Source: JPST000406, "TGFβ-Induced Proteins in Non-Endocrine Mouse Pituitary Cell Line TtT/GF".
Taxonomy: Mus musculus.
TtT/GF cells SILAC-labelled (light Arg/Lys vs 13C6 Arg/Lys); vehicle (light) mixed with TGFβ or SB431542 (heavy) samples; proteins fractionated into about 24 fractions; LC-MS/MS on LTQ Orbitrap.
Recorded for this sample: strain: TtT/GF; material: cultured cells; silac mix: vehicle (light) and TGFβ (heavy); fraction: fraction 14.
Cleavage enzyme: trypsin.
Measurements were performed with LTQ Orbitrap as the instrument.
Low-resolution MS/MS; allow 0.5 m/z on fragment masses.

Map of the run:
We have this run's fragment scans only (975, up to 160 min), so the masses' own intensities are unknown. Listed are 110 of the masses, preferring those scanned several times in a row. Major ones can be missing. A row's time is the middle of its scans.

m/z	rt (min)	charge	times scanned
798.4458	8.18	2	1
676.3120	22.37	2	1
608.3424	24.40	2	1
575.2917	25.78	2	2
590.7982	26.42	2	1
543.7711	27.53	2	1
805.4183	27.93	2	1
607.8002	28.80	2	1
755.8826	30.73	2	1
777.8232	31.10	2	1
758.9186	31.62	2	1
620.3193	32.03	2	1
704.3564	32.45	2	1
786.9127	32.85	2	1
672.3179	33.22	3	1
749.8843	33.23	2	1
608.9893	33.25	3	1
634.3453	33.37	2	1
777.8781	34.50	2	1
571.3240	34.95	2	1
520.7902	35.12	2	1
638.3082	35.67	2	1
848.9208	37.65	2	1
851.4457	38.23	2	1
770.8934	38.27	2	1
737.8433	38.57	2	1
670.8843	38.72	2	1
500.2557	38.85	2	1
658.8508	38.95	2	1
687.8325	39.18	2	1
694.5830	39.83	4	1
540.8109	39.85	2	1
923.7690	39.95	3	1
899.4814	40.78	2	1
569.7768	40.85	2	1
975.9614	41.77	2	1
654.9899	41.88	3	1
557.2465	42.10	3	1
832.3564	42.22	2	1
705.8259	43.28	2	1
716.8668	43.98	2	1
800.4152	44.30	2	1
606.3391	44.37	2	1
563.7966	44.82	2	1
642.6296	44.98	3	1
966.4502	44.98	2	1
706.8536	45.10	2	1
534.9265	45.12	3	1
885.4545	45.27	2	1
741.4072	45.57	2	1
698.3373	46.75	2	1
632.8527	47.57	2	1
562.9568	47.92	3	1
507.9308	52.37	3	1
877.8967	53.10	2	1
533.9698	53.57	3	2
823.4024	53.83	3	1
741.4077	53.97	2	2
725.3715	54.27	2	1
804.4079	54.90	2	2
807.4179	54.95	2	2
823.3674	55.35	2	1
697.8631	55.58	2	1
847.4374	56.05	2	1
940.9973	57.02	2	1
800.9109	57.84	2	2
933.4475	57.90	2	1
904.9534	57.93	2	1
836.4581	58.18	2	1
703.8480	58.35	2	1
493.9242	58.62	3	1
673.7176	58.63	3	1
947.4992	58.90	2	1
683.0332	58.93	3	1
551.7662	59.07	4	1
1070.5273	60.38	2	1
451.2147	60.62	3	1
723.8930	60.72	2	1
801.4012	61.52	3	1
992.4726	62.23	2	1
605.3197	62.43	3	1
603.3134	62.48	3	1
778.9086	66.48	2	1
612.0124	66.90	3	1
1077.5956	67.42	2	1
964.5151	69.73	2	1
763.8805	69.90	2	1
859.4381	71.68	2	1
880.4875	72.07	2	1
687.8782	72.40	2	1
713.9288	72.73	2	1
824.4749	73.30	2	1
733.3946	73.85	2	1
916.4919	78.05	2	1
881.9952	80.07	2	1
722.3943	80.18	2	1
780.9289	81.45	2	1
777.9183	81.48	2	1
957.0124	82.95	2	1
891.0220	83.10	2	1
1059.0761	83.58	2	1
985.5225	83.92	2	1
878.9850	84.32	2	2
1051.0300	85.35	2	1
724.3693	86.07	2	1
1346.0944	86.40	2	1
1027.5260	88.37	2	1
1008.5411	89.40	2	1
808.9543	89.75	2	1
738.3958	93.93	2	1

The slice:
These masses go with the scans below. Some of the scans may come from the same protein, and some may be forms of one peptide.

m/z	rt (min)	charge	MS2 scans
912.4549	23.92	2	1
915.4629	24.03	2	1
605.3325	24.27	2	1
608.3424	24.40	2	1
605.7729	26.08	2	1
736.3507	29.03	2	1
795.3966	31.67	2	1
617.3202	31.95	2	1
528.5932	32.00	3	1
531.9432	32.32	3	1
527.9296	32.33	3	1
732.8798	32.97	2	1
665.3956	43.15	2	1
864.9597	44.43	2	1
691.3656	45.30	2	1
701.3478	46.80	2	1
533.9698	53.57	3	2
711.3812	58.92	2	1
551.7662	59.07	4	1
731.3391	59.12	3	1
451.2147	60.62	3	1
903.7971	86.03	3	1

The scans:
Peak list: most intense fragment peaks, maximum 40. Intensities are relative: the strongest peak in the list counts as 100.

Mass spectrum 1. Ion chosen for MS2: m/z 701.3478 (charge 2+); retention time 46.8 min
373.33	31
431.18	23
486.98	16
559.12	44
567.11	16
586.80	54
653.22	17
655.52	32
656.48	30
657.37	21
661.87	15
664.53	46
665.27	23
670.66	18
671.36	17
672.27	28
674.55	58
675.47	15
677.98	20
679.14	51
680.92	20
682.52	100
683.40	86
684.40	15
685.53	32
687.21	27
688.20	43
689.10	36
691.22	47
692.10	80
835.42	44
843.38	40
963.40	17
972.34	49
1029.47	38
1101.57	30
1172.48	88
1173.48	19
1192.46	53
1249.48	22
Peptide matches:
* TQAEHYLWYGK[Label:13C(6)] | 0.99
From: Advillin (Avil, O88398)
Interpreted peaks:
373.33	31	y3
431.18	23	none
486.98	16	y7++
559.12	44	y4
567.11	16	b5
586.80	54	y9++
653.22	17	none
655.52	32	none
656.48	30	none
657.37	21	none
661.87	15	none
664.53	46	none
665.27	23	none
670.66	18	none
671.36	17	none
672.27	28	y5
674.55	58	none
675.47	15	none
677.98	20	none
679.14	51	none
680.92	20	none
682.52	100	none
683.40	86	none
684.40	15	none
685.53	32	none
687.21	27	none
688.20	43	none
689.10	36	none
691.22	47	none
692.10	80	precursor-H2O++
835.42	44	y6
843.38	40	b7
963.40	17	none
972.34	49	y7
1029.47	38	b8
1101.57	30	y8
1172.48	88	y9
1173.48	19	y9 13C
1192.46	53	b9
1249.48	22	b10

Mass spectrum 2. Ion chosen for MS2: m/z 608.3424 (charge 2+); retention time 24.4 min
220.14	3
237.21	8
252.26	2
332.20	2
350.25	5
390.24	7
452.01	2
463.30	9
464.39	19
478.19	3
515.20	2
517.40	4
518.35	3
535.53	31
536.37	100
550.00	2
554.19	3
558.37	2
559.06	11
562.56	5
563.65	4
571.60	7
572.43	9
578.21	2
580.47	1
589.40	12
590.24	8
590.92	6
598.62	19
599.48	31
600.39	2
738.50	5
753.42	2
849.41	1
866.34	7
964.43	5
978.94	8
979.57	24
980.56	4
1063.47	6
Peptide matches:
* VHLQTQQEVK[Label:13C(6)] | 0.99
From: Mitochondrial dicarboxylate carrier (Slc25a10, Q9QZD8)
Interpreted peaks:
220.14	3	b2-NH3
237.21	8	b2
252.26	2	y2
332.20	2	b3-H2O
350.25	5	b3
390.24	7	none
452.01	2	none
463.30	9	none
464.39	19	none
478.19	3	b4
515.20	2	none
517.40	4	none
518.35	3	none
535.53	31	none
536.37	100	none
550.00	2	none
554.19	3	none
558.37	2	none
559.06	11	y9++
562.56	5	none
563.65	4	none
571.60	7	none
572.43	9	none
578.21	2	none
580.47	1	none
589.40	12	none
590.24	8	none
590.92	6	none
598.62	19	none
599.48	31	precursor-H2O++
600.39	2	none
738.50	5	y6
753.42	2	none
849.41	1	none
866.34	7	y7
964.43	5	b8
978.94	8	none
979.57	24	y8
980.56	4	y8 13C
1063.47	6	b9

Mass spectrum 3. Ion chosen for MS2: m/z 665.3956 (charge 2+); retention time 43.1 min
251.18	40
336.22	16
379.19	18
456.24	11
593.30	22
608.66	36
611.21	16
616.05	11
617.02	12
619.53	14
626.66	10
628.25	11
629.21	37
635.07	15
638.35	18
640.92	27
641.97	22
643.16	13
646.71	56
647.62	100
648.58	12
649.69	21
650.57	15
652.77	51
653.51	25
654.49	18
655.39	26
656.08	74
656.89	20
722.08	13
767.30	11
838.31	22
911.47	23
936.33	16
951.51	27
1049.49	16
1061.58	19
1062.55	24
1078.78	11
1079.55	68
Peptide matches:
* LHQLTETLIQK[Label:13C(6)] | 0.99
From: Golgin subfamily A member 5 (Golga5, Q9QYE6)
Interpreted peaks:
251.18	40	b2
336.22	16	none
379.19	18	b3
456.24	11	none
593.30	22	b5
608.66	36	y10++
611.21	16	none
616.05	11	none
617.02	12	none
619.53	14	none
626.66	10	none
628.25	11	none
629.21	37	none
635.07	15	none
638.35	18	none
640.92	27	none
641.97	22	none
643.16	13	none
646.71	56	none
647.62	100	none
648.58	12	none
649.69	21	none
650.57	15	none
652.77	51	none
653.51	25	none
654.49	18	none
655.39	26	none
656.08	74	precursor-H2O++
656.89	20	none
722.08	13	none
767.30	11	none
838.31	22	y7
911.47	23	none
936.33	16	b8
951.51	27	y8
1049.49	16	b9
1061.58	19	y9-H2O
1062.55	24	y9-NH3
1078.78	11	none
1079.55	68	y9

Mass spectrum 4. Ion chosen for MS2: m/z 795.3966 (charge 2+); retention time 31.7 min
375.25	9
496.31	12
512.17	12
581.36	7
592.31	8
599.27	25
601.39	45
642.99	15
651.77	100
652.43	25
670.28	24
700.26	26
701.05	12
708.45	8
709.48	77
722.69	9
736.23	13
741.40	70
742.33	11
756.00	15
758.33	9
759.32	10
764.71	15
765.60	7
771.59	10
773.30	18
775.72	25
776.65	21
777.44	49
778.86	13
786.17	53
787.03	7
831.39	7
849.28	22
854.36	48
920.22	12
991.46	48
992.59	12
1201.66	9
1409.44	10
Peptide matches:
* GDDTPLHLAASHGHR[Label:13C(6)] | 0.99
From: Scaffold protein ILK (Ilk, O55222)
Interpreted peaks:
375.25	9	y3
496.31	12	y9++ or b10++
512.17	12	y4
581.36	7	none
592.31	8	y11-H2O++
599.27	25	y5 or b6
601.39	45	y11++
642.99	15	y12-H2O++
651.77	100	y12++
652.43	25	none
670.28	24	y6
700.26	26	y13-H2O++
701.05	12	none
708.45	8	none
709.48	77	y13++
722.69	9	none
736.23	13	b7
741.40	70	y7
742.33	11	y7 13C
756.00	15	none
758.33	9	none
759.32	10	none
764.71	15	none
765.60	7	none
771.59	10	none
773.30	18	none
775.72	25	none
776.65	21	none
777.44	49	none
778.86	13	none
786.17	53	precursor-H2O++
787.03	7	none
831.39	7	b8-H2O
849.28	22	b8
854.36	48	y8
920.22	12	none
991.46	48	y9
992.59	12	y9 13C
1201.66	9	y11
1409.44	10	b14

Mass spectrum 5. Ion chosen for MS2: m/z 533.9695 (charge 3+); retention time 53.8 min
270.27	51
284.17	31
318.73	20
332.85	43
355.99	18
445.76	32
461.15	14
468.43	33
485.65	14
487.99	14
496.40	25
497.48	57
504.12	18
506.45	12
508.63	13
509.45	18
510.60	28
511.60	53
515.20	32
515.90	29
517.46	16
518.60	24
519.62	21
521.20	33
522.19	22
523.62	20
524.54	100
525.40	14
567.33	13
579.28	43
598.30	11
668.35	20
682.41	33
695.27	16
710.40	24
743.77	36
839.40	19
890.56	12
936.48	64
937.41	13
Peptide matches:
* LPR[Label:13C(6)]PPPPEMPESLK[Label:13C(6)] | 0.99
From: Solute carrier family 25 member 3 (Slc25a3, Q8VEM8)
Interpreted peaks:
270.27	51	none
284.17	31	b5++
318.73	20	none
332.85	43	b6++
355.99	18	none
445.76	32	b8++
461.15	14	none
468.43	33	none
485.65	14	none
487.99	14	none
496.40	25	y13+++
497.48	57	none
504.12	18	none
506.45	12	none
508.63	13	none
509.45	18	none
510.60	28	none
511.60	53	b9++
515.20	32	none
515.90	29	none
517.46	16	y9++
518.60	24	none
519.62	21	none
521.20	33	none
522.19	22	none
523.62	20	none
524.54	100	none
525.40	14	none
567.33	13	b5
579.28	43	y5
598.30	11	none
668.35	20	b12++
682.41	33	none
695.27	16	y12++
710.40	24	y6
743.77	36	y13++
839.40	19	y7
890.56	12	b8
936.48	64	y8
937.41	13	y8 13C

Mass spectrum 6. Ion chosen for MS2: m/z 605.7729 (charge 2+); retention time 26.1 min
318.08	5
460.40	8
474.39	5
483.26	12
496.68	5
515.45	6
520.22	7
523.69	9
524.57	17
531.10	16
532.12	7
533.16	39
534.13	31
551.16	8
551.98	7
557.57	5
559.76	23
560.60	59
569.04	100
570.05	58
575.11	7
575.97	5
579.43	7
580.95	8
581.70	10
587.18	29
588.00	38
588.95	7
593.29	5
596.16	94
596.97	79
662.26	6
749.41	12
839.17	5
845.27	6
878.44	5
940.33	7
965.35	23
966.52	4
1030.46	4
Peptide matches:
* NMSESMAAAHR[Label:13C(6)] | 0.99
From: NEDD4 family-interacting protein 2 (Ndfip2, Q91ZP6)
Interpreted peaks:
318.08	5	y2
460.40	8	y4
474.39	5	none
483.26	12	y9++
496.68	5	none
515.45	6	none
520.22	7	none
523.69	9	none
524.57	17	none
531.10	16	b5-H2O or y5
532.12	7	none
533.16	39	none
534.13	31	none
551.16	8	none
551.98	7	none
557.57	5	none
559.76	23	none
560.60	59	none
569.04	100	none
570.05	58	none
575.11	7	none
575.97	5	none
579.43	7	none
580.95	8	none
581.70	10	none
587.18	29	none
588.00	38	none
588.95	7	none
593.29	5	none
596.16	94	none
596.97	79	none
662.26	6	none
749.41	12	y7
839.17	5	none
845.27	6	none
878.44	5	y8
940.33	7	none
965.35	23	y9
966.52	4	y9 13C
1030.46	4	b10

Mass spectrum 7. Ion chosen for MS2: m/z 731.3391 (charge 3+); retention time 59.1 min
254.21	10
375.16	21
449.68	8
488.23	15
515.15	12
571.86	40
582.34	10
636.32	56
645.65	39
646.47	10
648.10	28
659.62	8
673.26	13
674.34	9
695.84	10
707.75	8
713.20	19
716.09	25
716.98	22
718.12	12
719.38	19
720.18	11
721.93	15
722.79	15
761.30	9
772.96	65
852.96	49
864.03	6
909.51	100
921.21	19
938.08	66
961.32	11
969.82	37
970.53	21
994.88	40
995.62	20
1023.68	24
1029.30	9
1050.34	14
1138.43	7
Peptide matches:
* RPHETGGYMLEC[Carbamidomethyl]LC[Carbamidomethyl]LGNGK | 0.99
From: Fibronectin (Fn1, P11276)
Interpreted peaks:
254.21	10	b2
375.16	21	y4
449.68	8	b8++
488.23	15	y5
515.15	12	b9++
571.86	40	b10++
582.34	10	y10++
636.32	56	b11++
645.65	39	none
646.47	10	none
648.10	28	y6
659.62	8	none
673.26	13	none
674.34	9	none
695.84	10	none
707.75	8	none
713.20	19	none
716.09	25	b12++
716.98	22	none
718.12	12	none
719.38	19	none
720.18	11	none
721.93	15	none
722.79	15	none
761.30	9	y7
772.96	65	b13++
852.96	49	b14++
864.03	6	none
909.51	100	b15++
921.21	19	y8
938.08	66	b16++
961.32	11	none
969.82	37	y17++
970.53	21	none
994.88	40	b17++
995.62	20	none
1023.68	24	b18++
1029.30	9	b9
1050.34	14	y9
1138.43	7	none

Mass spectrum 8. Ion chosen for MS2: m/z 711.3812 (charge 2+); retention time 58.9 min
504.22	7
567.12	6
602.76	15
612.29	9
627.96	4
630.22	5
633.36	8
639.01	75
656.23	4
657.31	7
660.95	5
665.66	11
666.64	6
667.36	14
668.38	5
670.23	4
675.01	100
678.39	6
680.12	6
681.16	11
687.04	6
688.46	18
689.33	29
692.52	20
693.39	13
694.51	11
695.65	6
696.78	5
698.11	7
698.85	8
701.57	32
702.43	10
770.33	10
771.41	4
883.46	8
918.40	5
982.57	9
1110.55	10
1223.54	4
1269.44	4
Peptide matches:
* TPIQVLHEYGMK[Label:13C(6)] | 0.90
From: Interferon-inducible double-stranded RNA-dependent protein kinase activator A (Prkra, Q9WTX2)
Interpreted peaks:
504.22	7	y4
567.12	6	none
602.76	15	none
612.29	9	y10++
627.96	4	none
630.22	5	none
633.36	8	y5
639.01	75	none
656.23	4	none
657.31	7	none
660.95	5	y11++
665.66	11	none
666.64	6	none
667.36	14	none
668.38	5	none
670.23	4	none
675.01	100	none
678.39	6	none
680.12	6	none
681.16	11	none
687.04	6	none
688.46	18	none
689.33	29	none
692.52	20	none
693.39	13	none
694.51	11	none
695.65	6	none
696.78	5	none
698.11	7	none
698.85	8	none
701.57	32	none
702.43	10	none
770.33	10	y6
771.41	4	none
883.46	8	y7
918.40	5	b8
982.57	9	y8
1110.55	10	y9
1223.54	4	y10
1269.44	4	none

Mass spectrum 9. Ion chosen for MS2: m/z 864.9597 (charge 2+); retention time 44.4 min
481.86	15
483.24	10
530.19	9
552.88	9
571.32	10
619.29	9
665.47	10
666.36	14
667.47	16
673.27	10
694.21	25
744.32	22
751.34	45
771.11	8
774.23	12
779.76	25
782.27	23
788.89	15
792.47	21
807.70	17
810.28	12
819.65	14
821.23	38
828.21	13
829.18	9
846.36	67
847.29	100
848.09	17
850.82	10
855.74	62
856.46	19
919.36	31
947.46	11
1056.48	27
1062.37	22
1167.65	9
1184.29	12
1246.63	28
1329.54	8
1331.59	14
Peptide matches:
* NLGLFQHHDAITGTAK[Label:13C(6)] | 0.99
From: Alpha-mannosidase 2 (Man2a1, P27046)
Interpreted peaks:
481.86	15	none
483.24	10	y5
530.19	9	none
552.88	9	none
571.32	10	none
619.29	9	none
665.47	10	none
666.36	14	y12++
667.47	16	y7
673.27	10	b6
694.21	25	none
744.32	22	none
751.34	45	y14++
771.11	8	none
774.23	12	none
779.76	25	none
782.27	23	y8 or a7
788.89	15	none
792.47	21	b7-H2O
807.70	17	none
810.28	12	b7
819.65	14	none
821.23	38	none
828.21	13	none
829.18	9	none
846.36	67	none
847.29	100	none
848.09	17	none
850.82	10	none
855.74	62	precursor-H2O++
856.46	19	none
919.36	31	y9
947.46	11	b8
1056.48	27	y10
1062.37	22	b9
1167.65	9	none
1184.29	12	y11
1246.63	28	b11
1329.54	8	b12-H2O
1331.59	14	y12

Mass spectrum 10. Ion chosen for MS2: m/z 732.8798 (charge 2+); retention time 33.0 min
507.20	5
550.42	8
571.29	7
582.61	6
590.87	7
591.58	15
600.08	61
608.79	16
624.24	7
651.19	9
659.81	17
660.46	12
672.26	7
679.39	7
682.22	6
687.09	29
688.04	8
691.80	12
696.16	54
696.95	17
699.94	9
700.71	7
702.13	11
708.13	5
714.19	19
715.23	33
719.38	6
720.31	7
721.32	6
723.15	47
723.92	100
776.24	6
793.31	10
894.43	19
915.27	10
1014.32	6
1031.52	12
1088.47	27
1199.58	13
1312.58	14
Peptide matches:
* TFQGHTNEVNAIK[Label:13C(6)] | 0.99
From: F-box-like/WD repeat-containing protein TBL1X (Tbl1x, Q9QXE7) (or a close relative)
Interpreted peaks:
507.20	5	y9-H2O++
550.42	8	y5
571.29	7	b5
582.61	6	none
590.87	7	none
591.58	15	none
600.08	61	b11++ or y11-H2O++
608.79	16	y11++
624.24	7	none
651.19	9	none
659.81	17	none
660.46	12	none
672.26	7	b6
679.39	7	y6
682.22	6	y12++
687.09	29	none
688.04	8	none
691.80	12	none
696.16	54	none
696.95	17	none
699.94	9	none
700.71	7	none
702.13	11	none
708.13	5	none
714.19	19	none
715.23	33	none
719.38	6	none
720.31	7	none
721.32	6	none
723.15	47	none
723.92	100	precursor-H2O++
776.24	6	y7-NH3
793.31	10	y7
894.43	19	y8
915.27	10	b8
1014.32	6	b9
1031.52	12	y9
1088.47	27	y10
1199.58	13	b11
1312.58	14	b12

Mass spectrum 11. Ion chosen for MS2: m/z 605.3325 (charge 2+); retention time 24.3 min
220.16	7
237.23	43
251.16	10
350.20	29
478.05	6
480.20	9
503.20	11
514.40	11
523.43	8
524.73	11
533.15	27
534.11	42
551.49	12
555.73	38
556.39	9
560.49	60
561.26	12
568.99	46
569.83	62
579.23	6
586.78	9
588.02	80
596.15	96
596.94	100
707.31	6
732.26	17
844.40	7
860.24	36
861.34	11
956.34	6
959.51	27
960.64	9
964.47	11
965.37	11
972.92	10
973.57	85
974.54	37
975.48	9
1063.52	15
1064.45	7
Against scan 2, this peptide measures about 6.02 Da lighter. The peaks in common include that scan's b2, b3, b8 and b9. Shifted by that mass, divided by the ion's charge: scan 2's y6 to 732.26, y7 to 860.24, y8 to 973.57, y9++ to 555.73.
Peptide matches:
* VHLQTQQEVK | 0.99
From: Mitochondrial dicarboxylate carrier (Slc25a10, Q9QZD8)
Interpreted peaks:
220.16	7	b2-NH3
237.23	43	b2
251.16	10	none
350.20	29	b3
478.05	6	none
480.20	9	none
503.20	11	y4
514.40	11	none
523.43	8	none
524.73	11	none
533.15	27	none
534.11	42	none
551.49	12	none
555.73	38	y9++
556.39	9	none
560.49	60	none
561.26	12	none
568.99	46	none
569.83	62	none
579.23	6	b5
586.78	9	none
588.02	80	none
596.15	96	precursor-H2O++
596.94	100	none
707.31	6	b6
732.26	17	y6
844.40	7	none
860.24	36	y7
861.34	11	y7 13C
956.34	6	y8-NH3
959.51	27	none
960.64	9	none
964.47	11	b8
965.37	11	none
972.92	10	none
973.57	85	y8
974.54	37	y8 13C
975.48	9	none
1063.52	15	b9
1064.45	7	b9 13C

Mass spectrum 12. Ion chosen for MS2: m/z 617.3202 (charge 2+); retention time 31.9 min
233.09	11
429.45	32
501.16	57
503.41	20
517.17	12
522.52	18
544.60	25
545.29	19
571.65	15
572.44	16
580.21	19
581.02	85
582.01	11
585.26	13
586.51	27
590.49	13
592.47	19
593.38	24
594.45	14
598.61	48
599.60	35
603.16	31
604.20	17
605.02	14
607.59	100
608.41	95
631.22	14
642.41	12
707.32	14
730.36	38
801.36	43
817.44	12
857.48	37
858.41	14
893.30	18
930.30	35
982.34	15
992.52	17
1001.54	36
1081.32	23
Peptide matches:
* TMAEAVQNHVK[Label:13C(6)] | 0.99
From: Thioredoxin reductase 2, mitochondrial (Txnrd2, Q9JLT4)
Interpreted peaks:
233.09	11	b2
429.45	32	none
501.16	57	y9++
503.41	20	y4
517.17	12	none
522.52	18	none
544.60	25	none
545.29	19	none
571.65	15	none
572.44	16	none
580.21	19	none
581.02	85	none
582.01	11	none
585.26	13	b6-H2O
586.51	27	none
590.49	13	none
592.47	19	none
593.38	24	none
594.45	14	none
598.61	48	none
599.60	35	none
603.16	31	b6
604.20	17	none
605.02	14	none
607.59	100	none
608.41	95	none
631.22	14	y5
642.41	12	none
707.32	14	none
730.36	38	y6
801.36	43	y7
817.44	12	none
857.48	37	none
858.41	14	none
893.30	18	none
930.30	35	y8
982.34	15	b9
992.52	17	none
1001.54	36	y9
1081.32	23	b10

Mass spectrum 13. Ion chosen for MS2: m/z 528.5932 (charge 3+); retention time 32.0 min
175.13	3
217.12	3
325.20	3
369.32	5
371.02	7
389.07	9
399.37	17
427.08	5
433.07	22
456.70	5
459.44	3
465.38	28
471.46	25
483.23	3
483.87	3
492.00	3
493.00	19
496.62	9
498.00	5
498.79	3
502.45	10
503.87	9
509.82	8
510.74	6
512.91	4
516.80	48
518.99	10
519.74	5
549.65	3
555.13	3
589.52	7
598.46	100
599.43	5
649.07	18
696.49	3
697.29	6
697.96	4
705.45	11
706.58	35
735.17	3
Relative to scan 4, this peptide measures about 6.02 Da lighter. Moved by the same mass, divided by the ion's charge: scan 4's y3 to 369.32, y11++ to 598.46, y12++ to 649.07, y13++ to 706.58.
Peptide matches:
* GDDTPLHLAASHGHR | 0.99
From: Scaffold protein ILK (Ilk, O55222)
Interpreted peaks:
175.13	3	y1
217.12	3	none
325.20	3	none
369.32	5	y3
371.02	7	none
389.07	9	b4
399.37	17	y11+++
427.08	5	none
433.07	22	y12+++
456.70	5	none
459.44	3	none
465.38	28	none
471.46	25	y13+++
483.23	3	none
483.87	3	none
492.00	3	none
493.00	19	none
496.62	9	b10++
498.00	5	none
498.79	3	none
502.45	10	none
503.87	9	none
509.82	8	y14+++
510.74	6	none
512.91	4	none
516.80	48	none
518.99	10	none
519.74	5	none
549.65	3	none
555.13	3	none
589.52	7	none
598.46	100	y11++
599.43	5	none
649.07	18	y12++
696.49	3	none
697.29	6	none
697.96	4	none
705.45	11	b14++
706.58	35	y13++
735.17	3	none

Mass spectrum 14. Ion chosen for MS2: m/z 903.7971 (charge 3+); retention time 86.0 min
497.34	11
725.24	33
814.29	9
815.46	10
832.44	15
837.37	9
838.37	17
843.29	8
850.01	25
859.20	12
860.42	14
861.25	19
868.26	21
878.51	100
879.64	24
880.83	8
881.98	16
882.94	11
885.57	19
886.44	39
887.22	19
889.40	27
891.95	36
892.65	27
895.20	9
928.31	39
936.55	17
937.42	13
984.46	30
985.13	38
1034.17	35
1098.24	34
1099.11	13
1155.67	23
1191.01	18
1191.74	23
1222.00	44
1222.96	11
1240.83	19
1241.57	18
Peptide matches:
* QTVADQVLVGSYC[Carbamidomethyl]VFSNQGGLVHPK[Label:13C(6)] | 0.90
From: Eukaryotic translation initiation factor 6 (Eif6, O55135)
Interpreted peaks:
497.34	11	none
725.24	33	y13++
814.29	9	none
815.46	10	none
832.44	15	none
837.37	9	b8-H2O
838.37	17	b8-NH3
843.29	8	none
850.01	25	y15++
859.20	12	none
860.42	14	none
861.25	19	y24+++
868.26	21	none
878.51	100	none
879.64	24	none
880.83	8	none
881.98	16	none
882.94	11	none
885.57	19	none
886.44	39	none
887.22	19	none
889.40	27	none
891.95	36	none
892.65	27	none
895.20	9	none
928.31	39	y17++
936.55	17	b9-H2O
937.42	13	none
984.46	30	y18++
985.13	38	none
1034.17	35	y19++
1098.24	34	y20++
1099.11	13	none
1155.67	23	y21++
1191.01	18	y22++
1191.74	23	none
1222.00	44	none
1222.96	11	none
1240.83	19	y23++
1241.57	18	none

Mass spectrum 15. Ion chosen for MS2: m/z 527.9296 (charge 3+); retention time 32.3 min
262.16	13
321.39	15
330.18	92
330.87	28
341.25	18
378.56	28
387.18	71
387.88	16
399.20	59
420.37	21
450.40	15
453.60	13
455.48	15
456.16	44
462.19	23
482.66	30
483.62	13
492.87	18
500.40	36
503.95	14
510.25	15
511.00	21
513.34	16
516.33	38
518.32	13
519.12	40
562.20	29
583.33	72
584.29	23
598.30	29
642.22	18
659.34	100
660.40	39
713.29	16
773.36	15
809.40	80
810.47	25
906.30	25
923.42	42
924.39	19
Peptide matches:
* TDRPLPENPYHSR | 0.99
From: NADH dehydrogenase [ubiquinone] 1 alpha subcomplex subunit 8 (Ndufa8, Q9DCJ5)
Interpreted peaks:
262.16	13	y2
321.39	15	none
330.18	92	y5++
330.87	28	none
341.25	18	none
378.56	28	none
387.18	71	y6++
387.88	16	none
399.20	59	y3
420.37	21	none
450.40	15	none
453.60	13	none
455.48	15	none
456.16	44	y11+++
462.19	23	b8++
482.66	30	none
483.62	13	none
492.87	18	none
500.40	36	y8++
503.95	14	none
510.25	15	none
511.00	21	b9++
513.34	16	none
516.33	38	none
518.32	13	none
519.12	40	none
562.20	29	y4
583.33	72	b5
584.29	23	b5 13C
598.30	29	none
642.22	18	none
659.34	100	y5
660.40	39	y5 13C
713.29	16	none
773.36	15	y6
809.40	80	b7
810.47	25	b7 13C
906.30	25	none
923.42	42	b8
924.39	19	b8 13C

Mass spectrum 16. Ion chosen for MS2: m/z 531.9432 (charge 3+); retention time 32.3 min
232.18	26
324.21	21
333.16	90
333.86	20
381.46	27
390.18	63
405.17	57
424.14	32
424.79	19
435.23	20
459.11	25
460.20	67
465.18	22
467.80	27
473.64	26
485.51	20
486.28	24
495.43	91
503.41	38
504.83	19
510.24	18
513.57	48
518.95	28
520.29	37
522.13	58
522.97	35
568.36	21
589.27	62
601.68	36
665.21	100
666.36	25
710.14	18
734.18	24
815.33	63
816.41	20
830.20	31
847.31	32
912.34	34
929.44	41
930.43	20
Peptide matches:
* TDR[Label:13C(6)]PLPENPYHSR[Label:13C(6)] | 0.85
* something else | 0.15
From: NADH dehydrogenase [ubiquinone] 1 alpha subcomplex subunit 8 (Ndufa8, Q9DCJ5)
Interpreted peaks:
232.18	26	none
324.21	21	none
333.16	90	y5++
333.86	20	none
381.46	27	none
390.18	63	y6++
405.17	57	y3
424.14	32	none
424.79	19	none
435.23	20	none
459.11	25	b4-NH3
460.20	67	y11+++
465.18	22	b8++
467.80	27	none
473.64	26	none
485.51	20	none
486.28	24	none
495.43	91	none
503.41	38	y8++
504.83	19	b9-H2O++
510.24	18	none
513.57	48	b9++
518.95	28	none
520.29	37	none
522.13	58	none
522.97	35	none
568.36	21	y4
589.27	62	b5
601.68	36	none
665.21	100	y5
666.36	25	y5 13C
710.14	18	none
734.18	24	none
815.33	63	b7
816.41	20	b7 13C
830.20	31	none
847.31	32	none
912.34	34	none
929.44	41	b8
930.43	20	b8 13C

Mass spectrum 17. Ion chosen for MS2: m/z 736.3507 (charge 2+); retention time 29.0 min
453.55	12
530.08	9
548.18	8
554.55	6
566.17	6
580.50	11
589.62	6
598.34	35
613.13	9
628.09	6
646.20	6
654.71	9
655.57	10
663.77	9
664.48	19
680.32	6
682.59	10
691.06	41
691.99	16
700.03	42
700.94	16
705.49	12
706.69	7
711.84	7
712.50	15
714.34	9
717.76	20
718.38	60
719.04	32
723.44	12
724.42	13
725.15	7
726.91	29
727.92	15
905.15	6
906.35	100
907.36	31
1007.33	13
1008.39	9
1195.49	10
Peptide matches:
* YLSTTPETTHC[Carbamidomethyl]R[Label:13C(6)] | 0.99
From: Zinc finger and BTB domain-containing protein 20 (Zbtb20, Q8K0L9)
Interpreted peaks:
453.55	12	y7++
530.08	9	none
548.18	8	b5-H2O
554.55	6	none
566.17	6	b5
580.50	11	none
589.62	6	none
598.34	35	y10++
613.13	9	none
628.09	6	none
646.20	6	none
654.71	9	y11++
655.57	10	none
663.77	9	none
664.48	19	none
680.32	6	y5
682.59	10	none
691.06	41	none
691.99	16	none
700.03	42	none
700.94	16	none
705.49	12	none
706.69	7	none
711.84	7	none
712.50	15	none
714.34	9	none
717.76	20	none
718.38	60	none
719.04	32	none
723.44	12	none
724.42	13	none
725.15	7	none
726.91	29	none
727.92	15	none
905.15	6	none
906.35	100	y7
907.36	31	y7 13C
1007.33	13	y8
1008.39	9	y8 13C
1195.49	10	y10

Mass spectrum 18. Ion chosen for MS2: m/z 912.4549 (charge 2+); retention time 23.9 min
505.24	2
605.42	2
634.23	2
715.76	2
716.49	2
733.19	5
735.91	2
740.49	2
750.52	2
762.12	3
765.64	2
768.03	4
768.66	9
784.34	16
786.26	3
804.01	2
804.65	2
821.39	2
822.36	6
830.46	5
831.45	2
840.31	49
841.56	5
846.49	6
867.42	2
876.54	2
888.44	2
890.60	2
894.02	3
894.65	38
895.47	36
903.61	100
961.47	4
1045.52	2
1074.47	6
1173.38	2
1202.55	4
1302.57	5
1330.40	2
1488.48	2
Peptide matches:
* QQHQEQQALQQSATAK | 0.99
From: Early endosome antigen 1 (Eea1, Q8BL66)
Interpreted peaks:
505.24	2	b4-NH3
605.42	2	y6
634.23	2	b5-NH3
715.76	2	none
716.49	2	none
733.19	5	y7
735.91	2	none
740.49	2	none
750.52	2	none
762.12	3	b6-NH3
765.64	2	none
768.03	4	none
768.66	9	none
784.34	16	y14++
786.26	3	none
804.01	2	none
804.65	2	none
821.39	2	none
822.36	6	none
830.46	5	none
831.45	2	none
840.31	49	none
841.56	5	none
846.49	6	y8
867.42	2	none
876.54	2	none
888.44	2	none
890.60	2	none
894.02	3	none
894.65	38	none
895.47	36	none
903.61	100	precursor-H2O++
961.47	4	b8-NH3
1045.52	2	y10
1074.47	6	b9-NH3
1173.38	2	none
1202.55	4	b10-NH3
1302.57	5	y12
1330.40	2	none
1488.48	2	none

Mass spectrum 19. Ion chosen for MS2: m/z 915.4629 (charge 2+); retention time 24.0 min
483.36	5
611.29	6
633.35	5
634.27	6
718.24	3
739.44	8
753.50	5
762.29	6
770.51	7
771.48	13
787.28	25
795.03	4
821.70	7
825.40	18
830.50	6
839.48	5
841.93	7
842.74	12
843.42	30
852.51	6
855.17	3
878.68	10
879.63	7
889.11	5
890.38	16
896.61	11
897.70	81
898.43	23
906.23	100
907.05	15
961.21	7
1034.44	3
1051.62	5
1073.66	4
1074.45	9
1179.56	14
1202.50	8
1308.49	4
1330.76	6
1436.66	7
Relative to scan 18, this peptide measures about 6.02 Da heavier. Moved by the same mass: scan 18's y6 to 611.29, y7 to 739.44, y8 to 852.51, y10 to 1051.62, y12 to 1308.49.
Peptide matches:
* QQHQEQQALQQSATAK[Label:13C(6)] | 0.99
From: Early endosome antigen 1 (Eea1, Q8BL66)
Interpreted peaks:
483.36	5	y5
611.29	6	y6
633.35	5	b5-H2O
634.27	6	b5-NH3
718.24	3	none
739.44	8	y7
753.50	5	none
762.29	6	b6-NH3
770.51	7	none
771.48	13	none
787.28	25	y14++
795.03	4	none
821.70	7	none
825.40	18	none
830.50	6	none
839.48	5	none
841.93	7	none
842.74	12	none
843.42	30	none
852.51	6	y8
855.17	3	none
878.68	10	none
879.63	7	none
889.11	5	none
890.38	16	b7-NH3
896.61	11	none
897.70	81	none
898.43	23	none
906.23	100	precursor-H2O++
907.05	15	none
961.21	7	b8-NH3
1034.44	3	y10-NH3
1051.62	5	y10
1073.66	4	none
1074.45	9	b9-NH3
1179.56	14	y11
1202.50	8	b10-NH3
1308.49	4	y12
1330.76	6	none
1436.66	7	y13

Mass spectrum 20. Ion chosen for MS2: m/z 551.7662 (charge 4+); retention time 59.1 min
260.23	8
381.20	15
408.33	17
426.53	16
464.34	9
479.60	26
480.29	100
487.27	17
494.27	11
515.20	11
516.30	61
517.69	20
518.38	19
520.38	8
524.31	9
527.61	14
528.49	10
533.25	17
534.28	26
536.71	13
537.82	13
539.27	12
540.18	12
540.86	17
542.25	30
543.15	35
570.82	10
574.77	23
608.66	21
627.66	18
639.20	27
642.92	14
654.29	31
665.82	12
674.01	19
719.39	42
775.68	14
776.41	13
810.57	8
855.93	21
Peptide matches:
* R[Label:13C(6)]PHETGGYMLEC[Carbamidomethyl]LC[Carbamidomethyl]LGNGK[Label:13C(6)] | 0.99
From: Fibronectin (Fn1, P11276)
Interpreted peaks:
260.23	8	b2
381.20	15	y4
408.33	17	none
426.53	16	none
464.34	9	y8++
479.60	26	none
480.29	100	b12+++
487.27	17	none
494.27	11	y5
515.20	11	none
516.30	61	none
517.69	20	none
518.38	19	b9++
520.38	8	none
524.31	9	none
527.61	14	none
528.49	10	none
533.25	17	none
534.28	26	none
536.71	13	none
537.82	13	none
539.27	12	none
540.18	12	none
540.86	17	none
542.25	30	none
543.15	35	none
570.82	10	none
574.77	23	b10++
608.66	21	none
627.66	18	none
639.20	27	b11++
642.92	14	none
654.29	31	y6
665.82	12	none
674.01	19	none
719.39	42	b12++
775.68	14	none
776.41	13	none
810.57	8	none
855.93	21	b14++

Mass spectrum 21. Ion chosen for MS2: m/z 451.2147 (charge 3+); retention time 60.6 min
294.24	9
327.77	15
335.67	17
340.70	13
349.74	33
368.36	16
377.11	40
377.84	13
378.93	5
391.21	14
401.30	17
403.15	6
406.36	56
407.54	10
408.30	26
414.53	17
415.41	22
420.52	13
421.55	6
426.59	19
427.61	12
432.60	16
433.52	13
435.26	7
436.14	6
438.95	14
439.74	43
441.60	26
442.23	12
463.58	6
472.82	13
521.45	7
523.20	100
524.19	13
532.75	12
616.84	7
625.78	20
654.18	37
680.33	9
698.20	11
Peptide matches:
* TWHSWMDNIR[Label:13C(6)] | 0.99
From: Valine--tRNA ligase (Vars1, Q9Z1Q9)
Interpreted peaks:
294.24	9	y2
327.77	15	y5++
335.67	17	none
340.70	13	none
349.74	33	b5++
368.36	16	none
377.11	40	none
377.84	13	none
378.93	5	none
391.21	14	y3-NH3
401.30	17	none
403.15	6	none
406.36	56	b6-H2O++
407.54	10	none
408.30	26	y3
414.53	17	none
415.41	22	b6++
420.52	13	y6++
421.55	6	none
426.59	19	none
427.61	12	none
432.60	16	none
433.52	13	none
435.26	7	none
436.14	6	none
438.95	14	none
439.74	43	none
441.60	26	none
442.23	12	none
463.58	6	b7-H2O++
472.82	13	b7++
521.45	7	none
523.20	100	y4
524.19	13	y4 13C
532.75	12	y8++
616.84	7	y9-H2O++
625.78	20	y9++
654.18	37	y5
680.33	9	none
698.20	11	b5

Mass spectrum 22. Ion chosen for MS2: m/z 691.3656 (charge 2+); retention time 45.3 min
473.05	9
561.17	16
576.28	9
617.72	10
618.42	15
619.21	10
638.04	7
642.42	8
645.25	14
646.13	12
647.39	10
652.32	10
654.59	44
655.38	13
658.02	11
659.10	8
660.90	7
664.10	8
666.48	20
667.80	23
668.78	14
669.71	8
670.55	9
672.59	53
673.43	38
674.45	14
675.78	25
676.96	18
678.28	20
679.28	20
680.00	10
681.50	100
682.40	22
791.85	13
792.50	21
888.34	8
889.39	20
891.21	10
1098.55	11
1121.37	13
Peptide matches:
* FLTEVGNSHIMK[Label:13C(6)] | 0.75
* something else | 0.25
From: Dual E2 ubiquitin-conjugating enzyme/E3 ubiquitin-protein ligase BIRC6 (Birc6, O88738), if the peptide is right
Interpreted peaks:
473.05	9	none
561.17	16	none
576.28	9	none
617.72	10	none
618.42	15	none
619.21	10	none
638.04	7	none
642.42	8	none
645.25	14	none
646.13	12	none
647.39	10	b6
652.32	10	none
654.59	44	none
655.38	13	none
658.02	11	none
659.10	8	none
660.90	7	none
664.10	8	none
666.48	20	none
667.80	23	none
668.78	14	none
669.71	8	none
670.55	9	none
672.59	53	none
673.43	38	none
674.45	14	none
675.78	25	none
676.96	18	none
678.28	20	none
679.28	20	none
680.00	10	none
681.50	100	none
682.40	22	none
791.85	13	none
792.50	21	y7
888.34	8	none
889.39	20	none
891.21	10	none
1098.55	11	b10
1121.37	13	y10

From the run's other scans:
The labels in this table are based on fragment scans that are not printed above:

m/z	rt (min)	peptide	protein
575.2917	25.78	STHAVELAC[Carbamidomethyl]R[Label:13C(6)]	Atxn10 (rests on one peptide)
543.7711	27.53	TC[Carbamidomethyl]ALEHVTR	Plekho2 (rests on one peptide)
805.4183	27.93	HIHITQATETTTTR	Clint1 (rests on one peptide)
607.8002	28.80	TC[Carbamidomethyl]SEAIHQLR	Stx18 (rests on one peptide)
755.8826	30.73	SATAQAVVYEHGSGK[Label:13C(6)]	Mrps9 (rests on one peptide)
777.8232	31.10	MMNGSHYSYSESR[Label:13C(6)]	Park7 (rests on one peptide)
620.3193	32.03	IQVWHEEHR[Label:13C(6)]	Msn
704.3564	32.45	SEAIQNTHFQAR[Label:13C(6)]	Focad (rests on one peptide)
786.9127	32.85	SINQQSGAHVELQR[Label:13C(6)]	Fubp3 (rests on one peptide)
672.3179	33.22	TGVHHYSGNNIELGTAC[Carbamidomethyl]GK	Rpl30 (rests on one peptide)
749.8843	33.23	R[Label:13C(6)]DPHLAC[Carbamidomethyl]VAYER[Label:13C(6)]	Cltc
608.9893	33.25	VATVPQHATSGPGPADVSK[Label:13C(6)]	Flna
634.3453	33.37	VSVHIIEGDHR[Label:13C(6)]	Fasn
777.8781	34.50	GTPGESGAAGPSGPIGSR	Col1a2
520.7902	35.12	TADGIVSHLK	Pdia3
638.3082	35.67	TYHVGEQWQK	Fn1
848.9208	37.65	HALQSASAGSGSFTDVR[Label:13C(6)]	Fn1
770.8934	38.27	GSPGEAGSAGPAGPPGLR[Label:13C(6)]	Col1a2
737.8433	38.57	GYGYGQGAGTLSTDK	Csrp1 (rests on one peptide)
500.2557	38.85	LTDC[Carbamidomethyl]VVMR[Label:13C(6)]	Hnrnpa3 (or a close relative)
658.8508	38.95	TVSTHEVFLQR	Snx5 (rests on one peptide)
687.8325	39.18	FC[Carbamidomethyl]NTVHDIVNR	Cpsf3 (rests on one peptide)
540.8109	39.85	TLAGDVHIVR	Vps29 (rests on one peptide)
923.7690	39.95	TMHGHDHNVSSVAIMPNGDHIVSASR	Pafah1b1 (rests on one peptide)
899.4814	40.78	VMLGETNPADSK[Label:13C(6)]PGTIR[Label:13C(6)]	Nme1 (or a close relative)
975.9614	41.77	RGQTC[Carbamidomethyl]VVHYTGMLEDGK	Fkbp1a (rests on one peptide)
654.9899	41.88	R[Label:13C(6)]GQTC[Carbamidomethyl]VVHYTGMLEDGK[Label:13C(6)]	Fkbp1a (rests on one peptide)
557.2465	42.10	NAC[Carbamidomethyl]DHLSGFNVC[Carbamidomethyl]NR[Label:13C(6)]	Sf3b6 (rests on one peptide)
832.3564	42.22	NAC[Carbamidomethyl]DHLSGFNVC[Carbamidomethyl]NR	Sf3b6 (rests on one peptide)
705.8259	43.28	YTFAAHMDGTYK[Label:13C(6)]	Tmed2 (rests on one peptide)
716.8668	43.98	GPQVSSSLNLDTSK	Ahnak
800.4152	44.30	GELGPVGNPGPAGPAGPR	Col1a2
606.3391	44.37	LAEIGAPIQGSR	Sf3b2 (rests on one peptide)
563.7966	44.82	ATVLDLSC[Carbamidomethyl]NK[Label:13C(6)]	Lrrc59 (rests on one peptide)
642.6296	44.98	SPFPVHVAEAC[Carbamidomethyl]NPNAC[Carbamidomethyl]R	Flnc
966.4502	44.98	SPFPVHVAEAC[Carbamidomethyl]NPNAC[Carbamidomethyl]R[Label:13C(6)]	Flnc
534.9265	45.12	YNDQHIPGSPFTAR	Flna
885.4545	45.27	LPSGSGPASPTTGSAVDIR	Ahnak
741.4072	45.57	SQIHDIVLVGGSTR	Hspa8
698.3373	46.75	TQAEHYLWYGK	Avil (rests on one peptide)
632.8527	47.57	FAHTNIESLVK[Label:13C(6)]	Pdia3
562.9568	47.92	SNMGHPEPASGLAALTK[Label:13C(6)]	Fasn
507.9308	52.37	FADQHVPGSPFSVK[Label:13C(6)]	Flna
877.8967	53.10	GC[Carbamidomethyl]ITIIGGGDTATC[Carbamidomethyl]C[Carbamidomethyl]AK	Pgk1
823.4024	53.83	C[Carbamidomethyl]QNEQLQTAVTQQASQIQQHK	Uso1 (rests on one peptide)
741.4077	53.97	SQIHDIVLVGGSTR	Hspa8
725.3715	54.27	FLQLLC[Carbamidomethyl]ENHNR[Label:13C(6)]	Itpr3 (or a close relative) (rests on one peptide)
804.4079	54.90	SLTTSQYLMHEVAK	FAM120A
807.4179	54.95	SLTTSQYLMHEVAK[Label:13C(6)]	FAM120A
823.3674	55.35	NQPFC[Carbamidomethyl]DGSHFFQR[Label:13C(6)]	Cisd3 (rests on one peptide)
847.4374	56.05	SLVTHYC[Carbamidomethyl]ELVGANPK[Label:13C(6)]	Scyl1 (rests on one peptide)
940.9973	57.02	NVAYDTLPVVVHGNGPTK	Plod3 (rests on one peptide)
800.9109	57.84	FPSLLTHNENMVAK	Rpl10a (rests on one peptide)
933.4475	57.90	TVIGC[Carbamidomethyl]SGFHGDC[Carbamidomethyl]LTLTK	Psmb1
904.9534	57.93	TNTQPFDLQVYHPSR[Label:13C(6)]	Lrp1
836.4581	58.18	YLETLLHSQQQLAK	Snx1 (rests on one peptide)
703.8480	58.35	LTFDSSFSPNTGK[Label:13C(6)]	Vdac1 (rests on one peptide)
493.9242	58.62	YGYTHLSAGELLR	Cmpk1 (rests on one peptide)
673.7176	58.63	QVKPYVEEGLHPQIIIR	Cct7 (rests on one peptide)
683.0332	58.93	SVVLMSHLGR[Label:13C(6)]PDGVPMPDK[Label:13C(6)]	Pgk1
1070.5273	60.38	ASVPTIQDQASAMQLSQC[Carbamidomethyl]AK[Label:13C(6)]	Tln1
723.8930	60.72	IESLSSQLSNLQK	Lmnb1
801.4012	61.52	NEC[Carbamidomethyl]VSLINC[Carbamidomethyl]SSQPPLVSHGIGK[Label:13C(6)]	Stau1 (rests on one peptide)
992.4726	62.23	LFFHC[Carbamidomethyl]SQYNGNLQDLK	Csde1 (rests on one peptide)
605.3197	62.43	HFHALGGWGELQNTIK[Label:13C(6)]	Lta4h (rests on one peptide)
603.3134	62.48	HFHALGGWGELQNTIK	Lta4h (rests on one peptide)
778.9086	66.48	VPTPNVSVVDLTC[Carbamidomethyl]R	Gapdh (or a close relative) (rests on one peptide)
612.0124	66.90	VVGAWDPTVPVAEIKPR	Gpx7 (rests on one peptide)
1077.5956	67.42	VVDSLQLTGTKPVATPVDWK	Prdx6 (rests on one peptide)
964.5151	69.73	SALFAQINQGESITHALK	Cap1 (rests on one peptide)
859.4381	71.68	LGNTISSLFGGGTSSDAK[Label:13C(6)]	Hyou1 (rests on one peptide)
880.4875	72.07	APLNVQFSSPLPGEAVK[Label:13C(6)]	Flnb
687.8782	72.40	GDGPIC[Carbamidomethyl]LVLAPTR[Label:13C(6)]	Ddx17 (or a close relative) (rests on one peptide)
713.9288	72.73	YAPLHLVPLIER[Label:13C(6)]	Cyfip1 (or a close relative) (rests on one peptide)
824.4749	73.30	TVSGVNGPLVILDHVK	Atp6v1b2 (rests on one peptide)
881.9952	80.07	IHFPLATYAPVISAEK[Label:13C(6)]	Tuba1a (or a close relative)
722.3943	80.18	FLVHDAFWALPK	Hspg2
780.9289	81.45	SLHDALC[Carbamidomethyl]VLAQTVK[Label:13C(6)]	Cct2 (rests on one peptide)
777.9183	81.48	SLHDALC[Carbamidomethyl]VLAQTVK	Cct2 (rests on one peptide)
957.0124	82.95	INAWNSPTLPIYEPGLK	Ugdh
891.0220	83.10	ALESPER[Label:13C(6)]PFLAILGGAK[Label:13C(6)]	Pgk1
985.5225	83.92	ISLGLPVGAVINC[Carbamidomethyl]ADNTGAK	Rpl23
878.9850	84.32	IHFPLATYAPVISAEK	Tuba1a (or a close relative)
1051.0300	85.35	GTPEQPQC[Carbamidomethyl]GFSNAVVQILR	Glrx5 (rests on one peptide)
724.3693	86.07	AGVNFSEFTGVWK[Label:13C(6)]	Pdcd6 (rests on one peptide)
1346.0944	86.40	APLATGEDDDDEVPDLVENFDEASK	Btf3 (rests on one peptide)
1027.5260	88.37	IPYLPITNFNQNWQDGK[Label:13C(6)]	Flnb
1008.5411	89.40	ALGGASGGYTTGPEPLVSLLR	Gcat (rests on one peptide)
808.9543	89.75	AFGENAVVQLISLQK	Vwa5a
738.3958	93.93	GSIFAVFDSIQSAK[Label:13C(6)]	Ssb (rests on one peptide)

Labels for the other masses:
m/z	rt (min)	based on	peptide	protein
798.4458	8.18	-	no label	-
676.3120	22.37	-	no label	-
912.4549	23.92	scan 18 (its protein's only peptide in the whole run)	QQHQEQQALQQSATAK	Eea1 (rests on one peptide)
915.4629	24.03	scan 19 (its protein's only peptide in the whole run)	QQHQEQQALQQSATAK[Label:13C(6)]	Eea1 (rests on one peptide)
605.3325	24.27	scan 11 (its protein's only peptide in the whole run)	VHLQTQQEVK	Slc25a10 (rests on one peptide)
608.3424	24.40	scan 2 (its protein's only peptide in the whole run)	VHLQTQQEVK[Label:13C(6)]	Slc25a10 (rests on one peptide)
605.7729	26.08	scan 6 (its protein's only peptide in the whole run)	NMSESMAAAHR[Label:13C(6)]	Ndfip2 (rests on one peptide)
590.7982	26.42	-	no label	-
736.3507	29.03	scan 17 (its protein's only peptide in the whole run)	YLSTTPETTHC[Carbamidomethyl]R[Label:13C(6)]	Zbtb20 (rests on one peptide)
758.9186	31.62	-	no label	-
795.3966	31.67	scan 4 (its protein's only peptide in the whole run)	GDDTPLHLAASHGHR[Label:13C(6)]	Ilk (rests on one peptide)
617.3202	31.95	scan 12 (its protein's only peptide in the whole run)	TMAEAVQNHVK[Label:13C(6)]	Txnrd2 (rests on one peptide)
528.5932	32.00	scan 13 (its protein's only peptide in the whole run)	GDDTPLHLAASHGHR	Ilk (rests on one peptide)
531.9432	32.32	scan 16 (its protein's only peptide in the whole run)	TDR[Label:13C(6)]PLPENPYHSR[Label:13C(6)]	Ndufa8 (rests on one peptide)
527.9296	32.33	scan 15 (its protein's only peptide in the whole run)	TDRPLPENPYHSR	Ndufa8 (rests on one peptide)
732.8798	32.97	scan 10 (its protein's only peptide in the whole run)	TFQGHTNEVNAIK[Label:13C(6)]	Tbl1x (or a close relative) (rests on one peptide)
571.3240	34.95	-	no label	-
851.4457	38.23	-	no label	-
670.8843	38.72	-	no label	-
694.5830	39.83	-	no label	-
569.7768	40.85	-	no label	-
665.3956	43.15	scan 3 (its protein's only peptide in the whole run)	LHQLTETLIQK[Label:13C(6)]	Golga5 (rests on one peptide)
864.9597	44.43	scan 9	NLGLFQHHDAITGTAK[Label:13C(6)]	Man2a1
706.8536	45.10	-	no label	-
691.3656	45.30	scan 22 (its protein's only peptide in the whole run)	FLTEVGNSHIMK[Label:13C(6)] (uncertain)	Birc6, if the peptide is right (rests on one peptide)
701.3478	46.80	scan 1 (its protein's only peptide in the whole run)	TQAEHYLWYGK[Label:13C(6)]	Avil (rests on one peptide)
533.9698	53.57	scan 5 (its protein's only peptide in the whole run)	LPR[Label:13C(6)]PPPPEMPESLK[Label:13C(6)]	Slc25a3 (rests on one peptide)
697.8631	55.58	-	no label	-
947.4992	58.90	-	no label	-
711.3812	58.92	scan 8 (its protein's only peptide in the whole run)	TPIQVLHEYGMK[Label:13C(6)]	Prkra (rests on one peptide)
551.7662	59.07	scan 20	R[Label:13C(6)]PHETGGYMLEC[Carbamidomethyl]LC[Carbamidomethyl]LGNGK[Label:13C(6)]	Fn1
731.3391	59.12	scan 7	RPHETGGYMLEC[Carbamidomethyl]LC[Carbamidomethyl]LGNGK	Fn1
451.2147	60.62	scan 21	TWHSWMDNIR[Label:13C(6)]	Vars1
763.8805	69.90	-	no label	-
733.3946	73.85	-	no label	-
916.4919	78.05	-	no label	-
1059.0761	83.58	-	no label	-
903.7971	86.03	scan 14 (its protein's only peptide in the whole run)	QTVADQVLVGSYC[Carbamidomethyl]VFSNQGGLVHPK[Label:13C(6)]	Eif6 (rests on one peptide)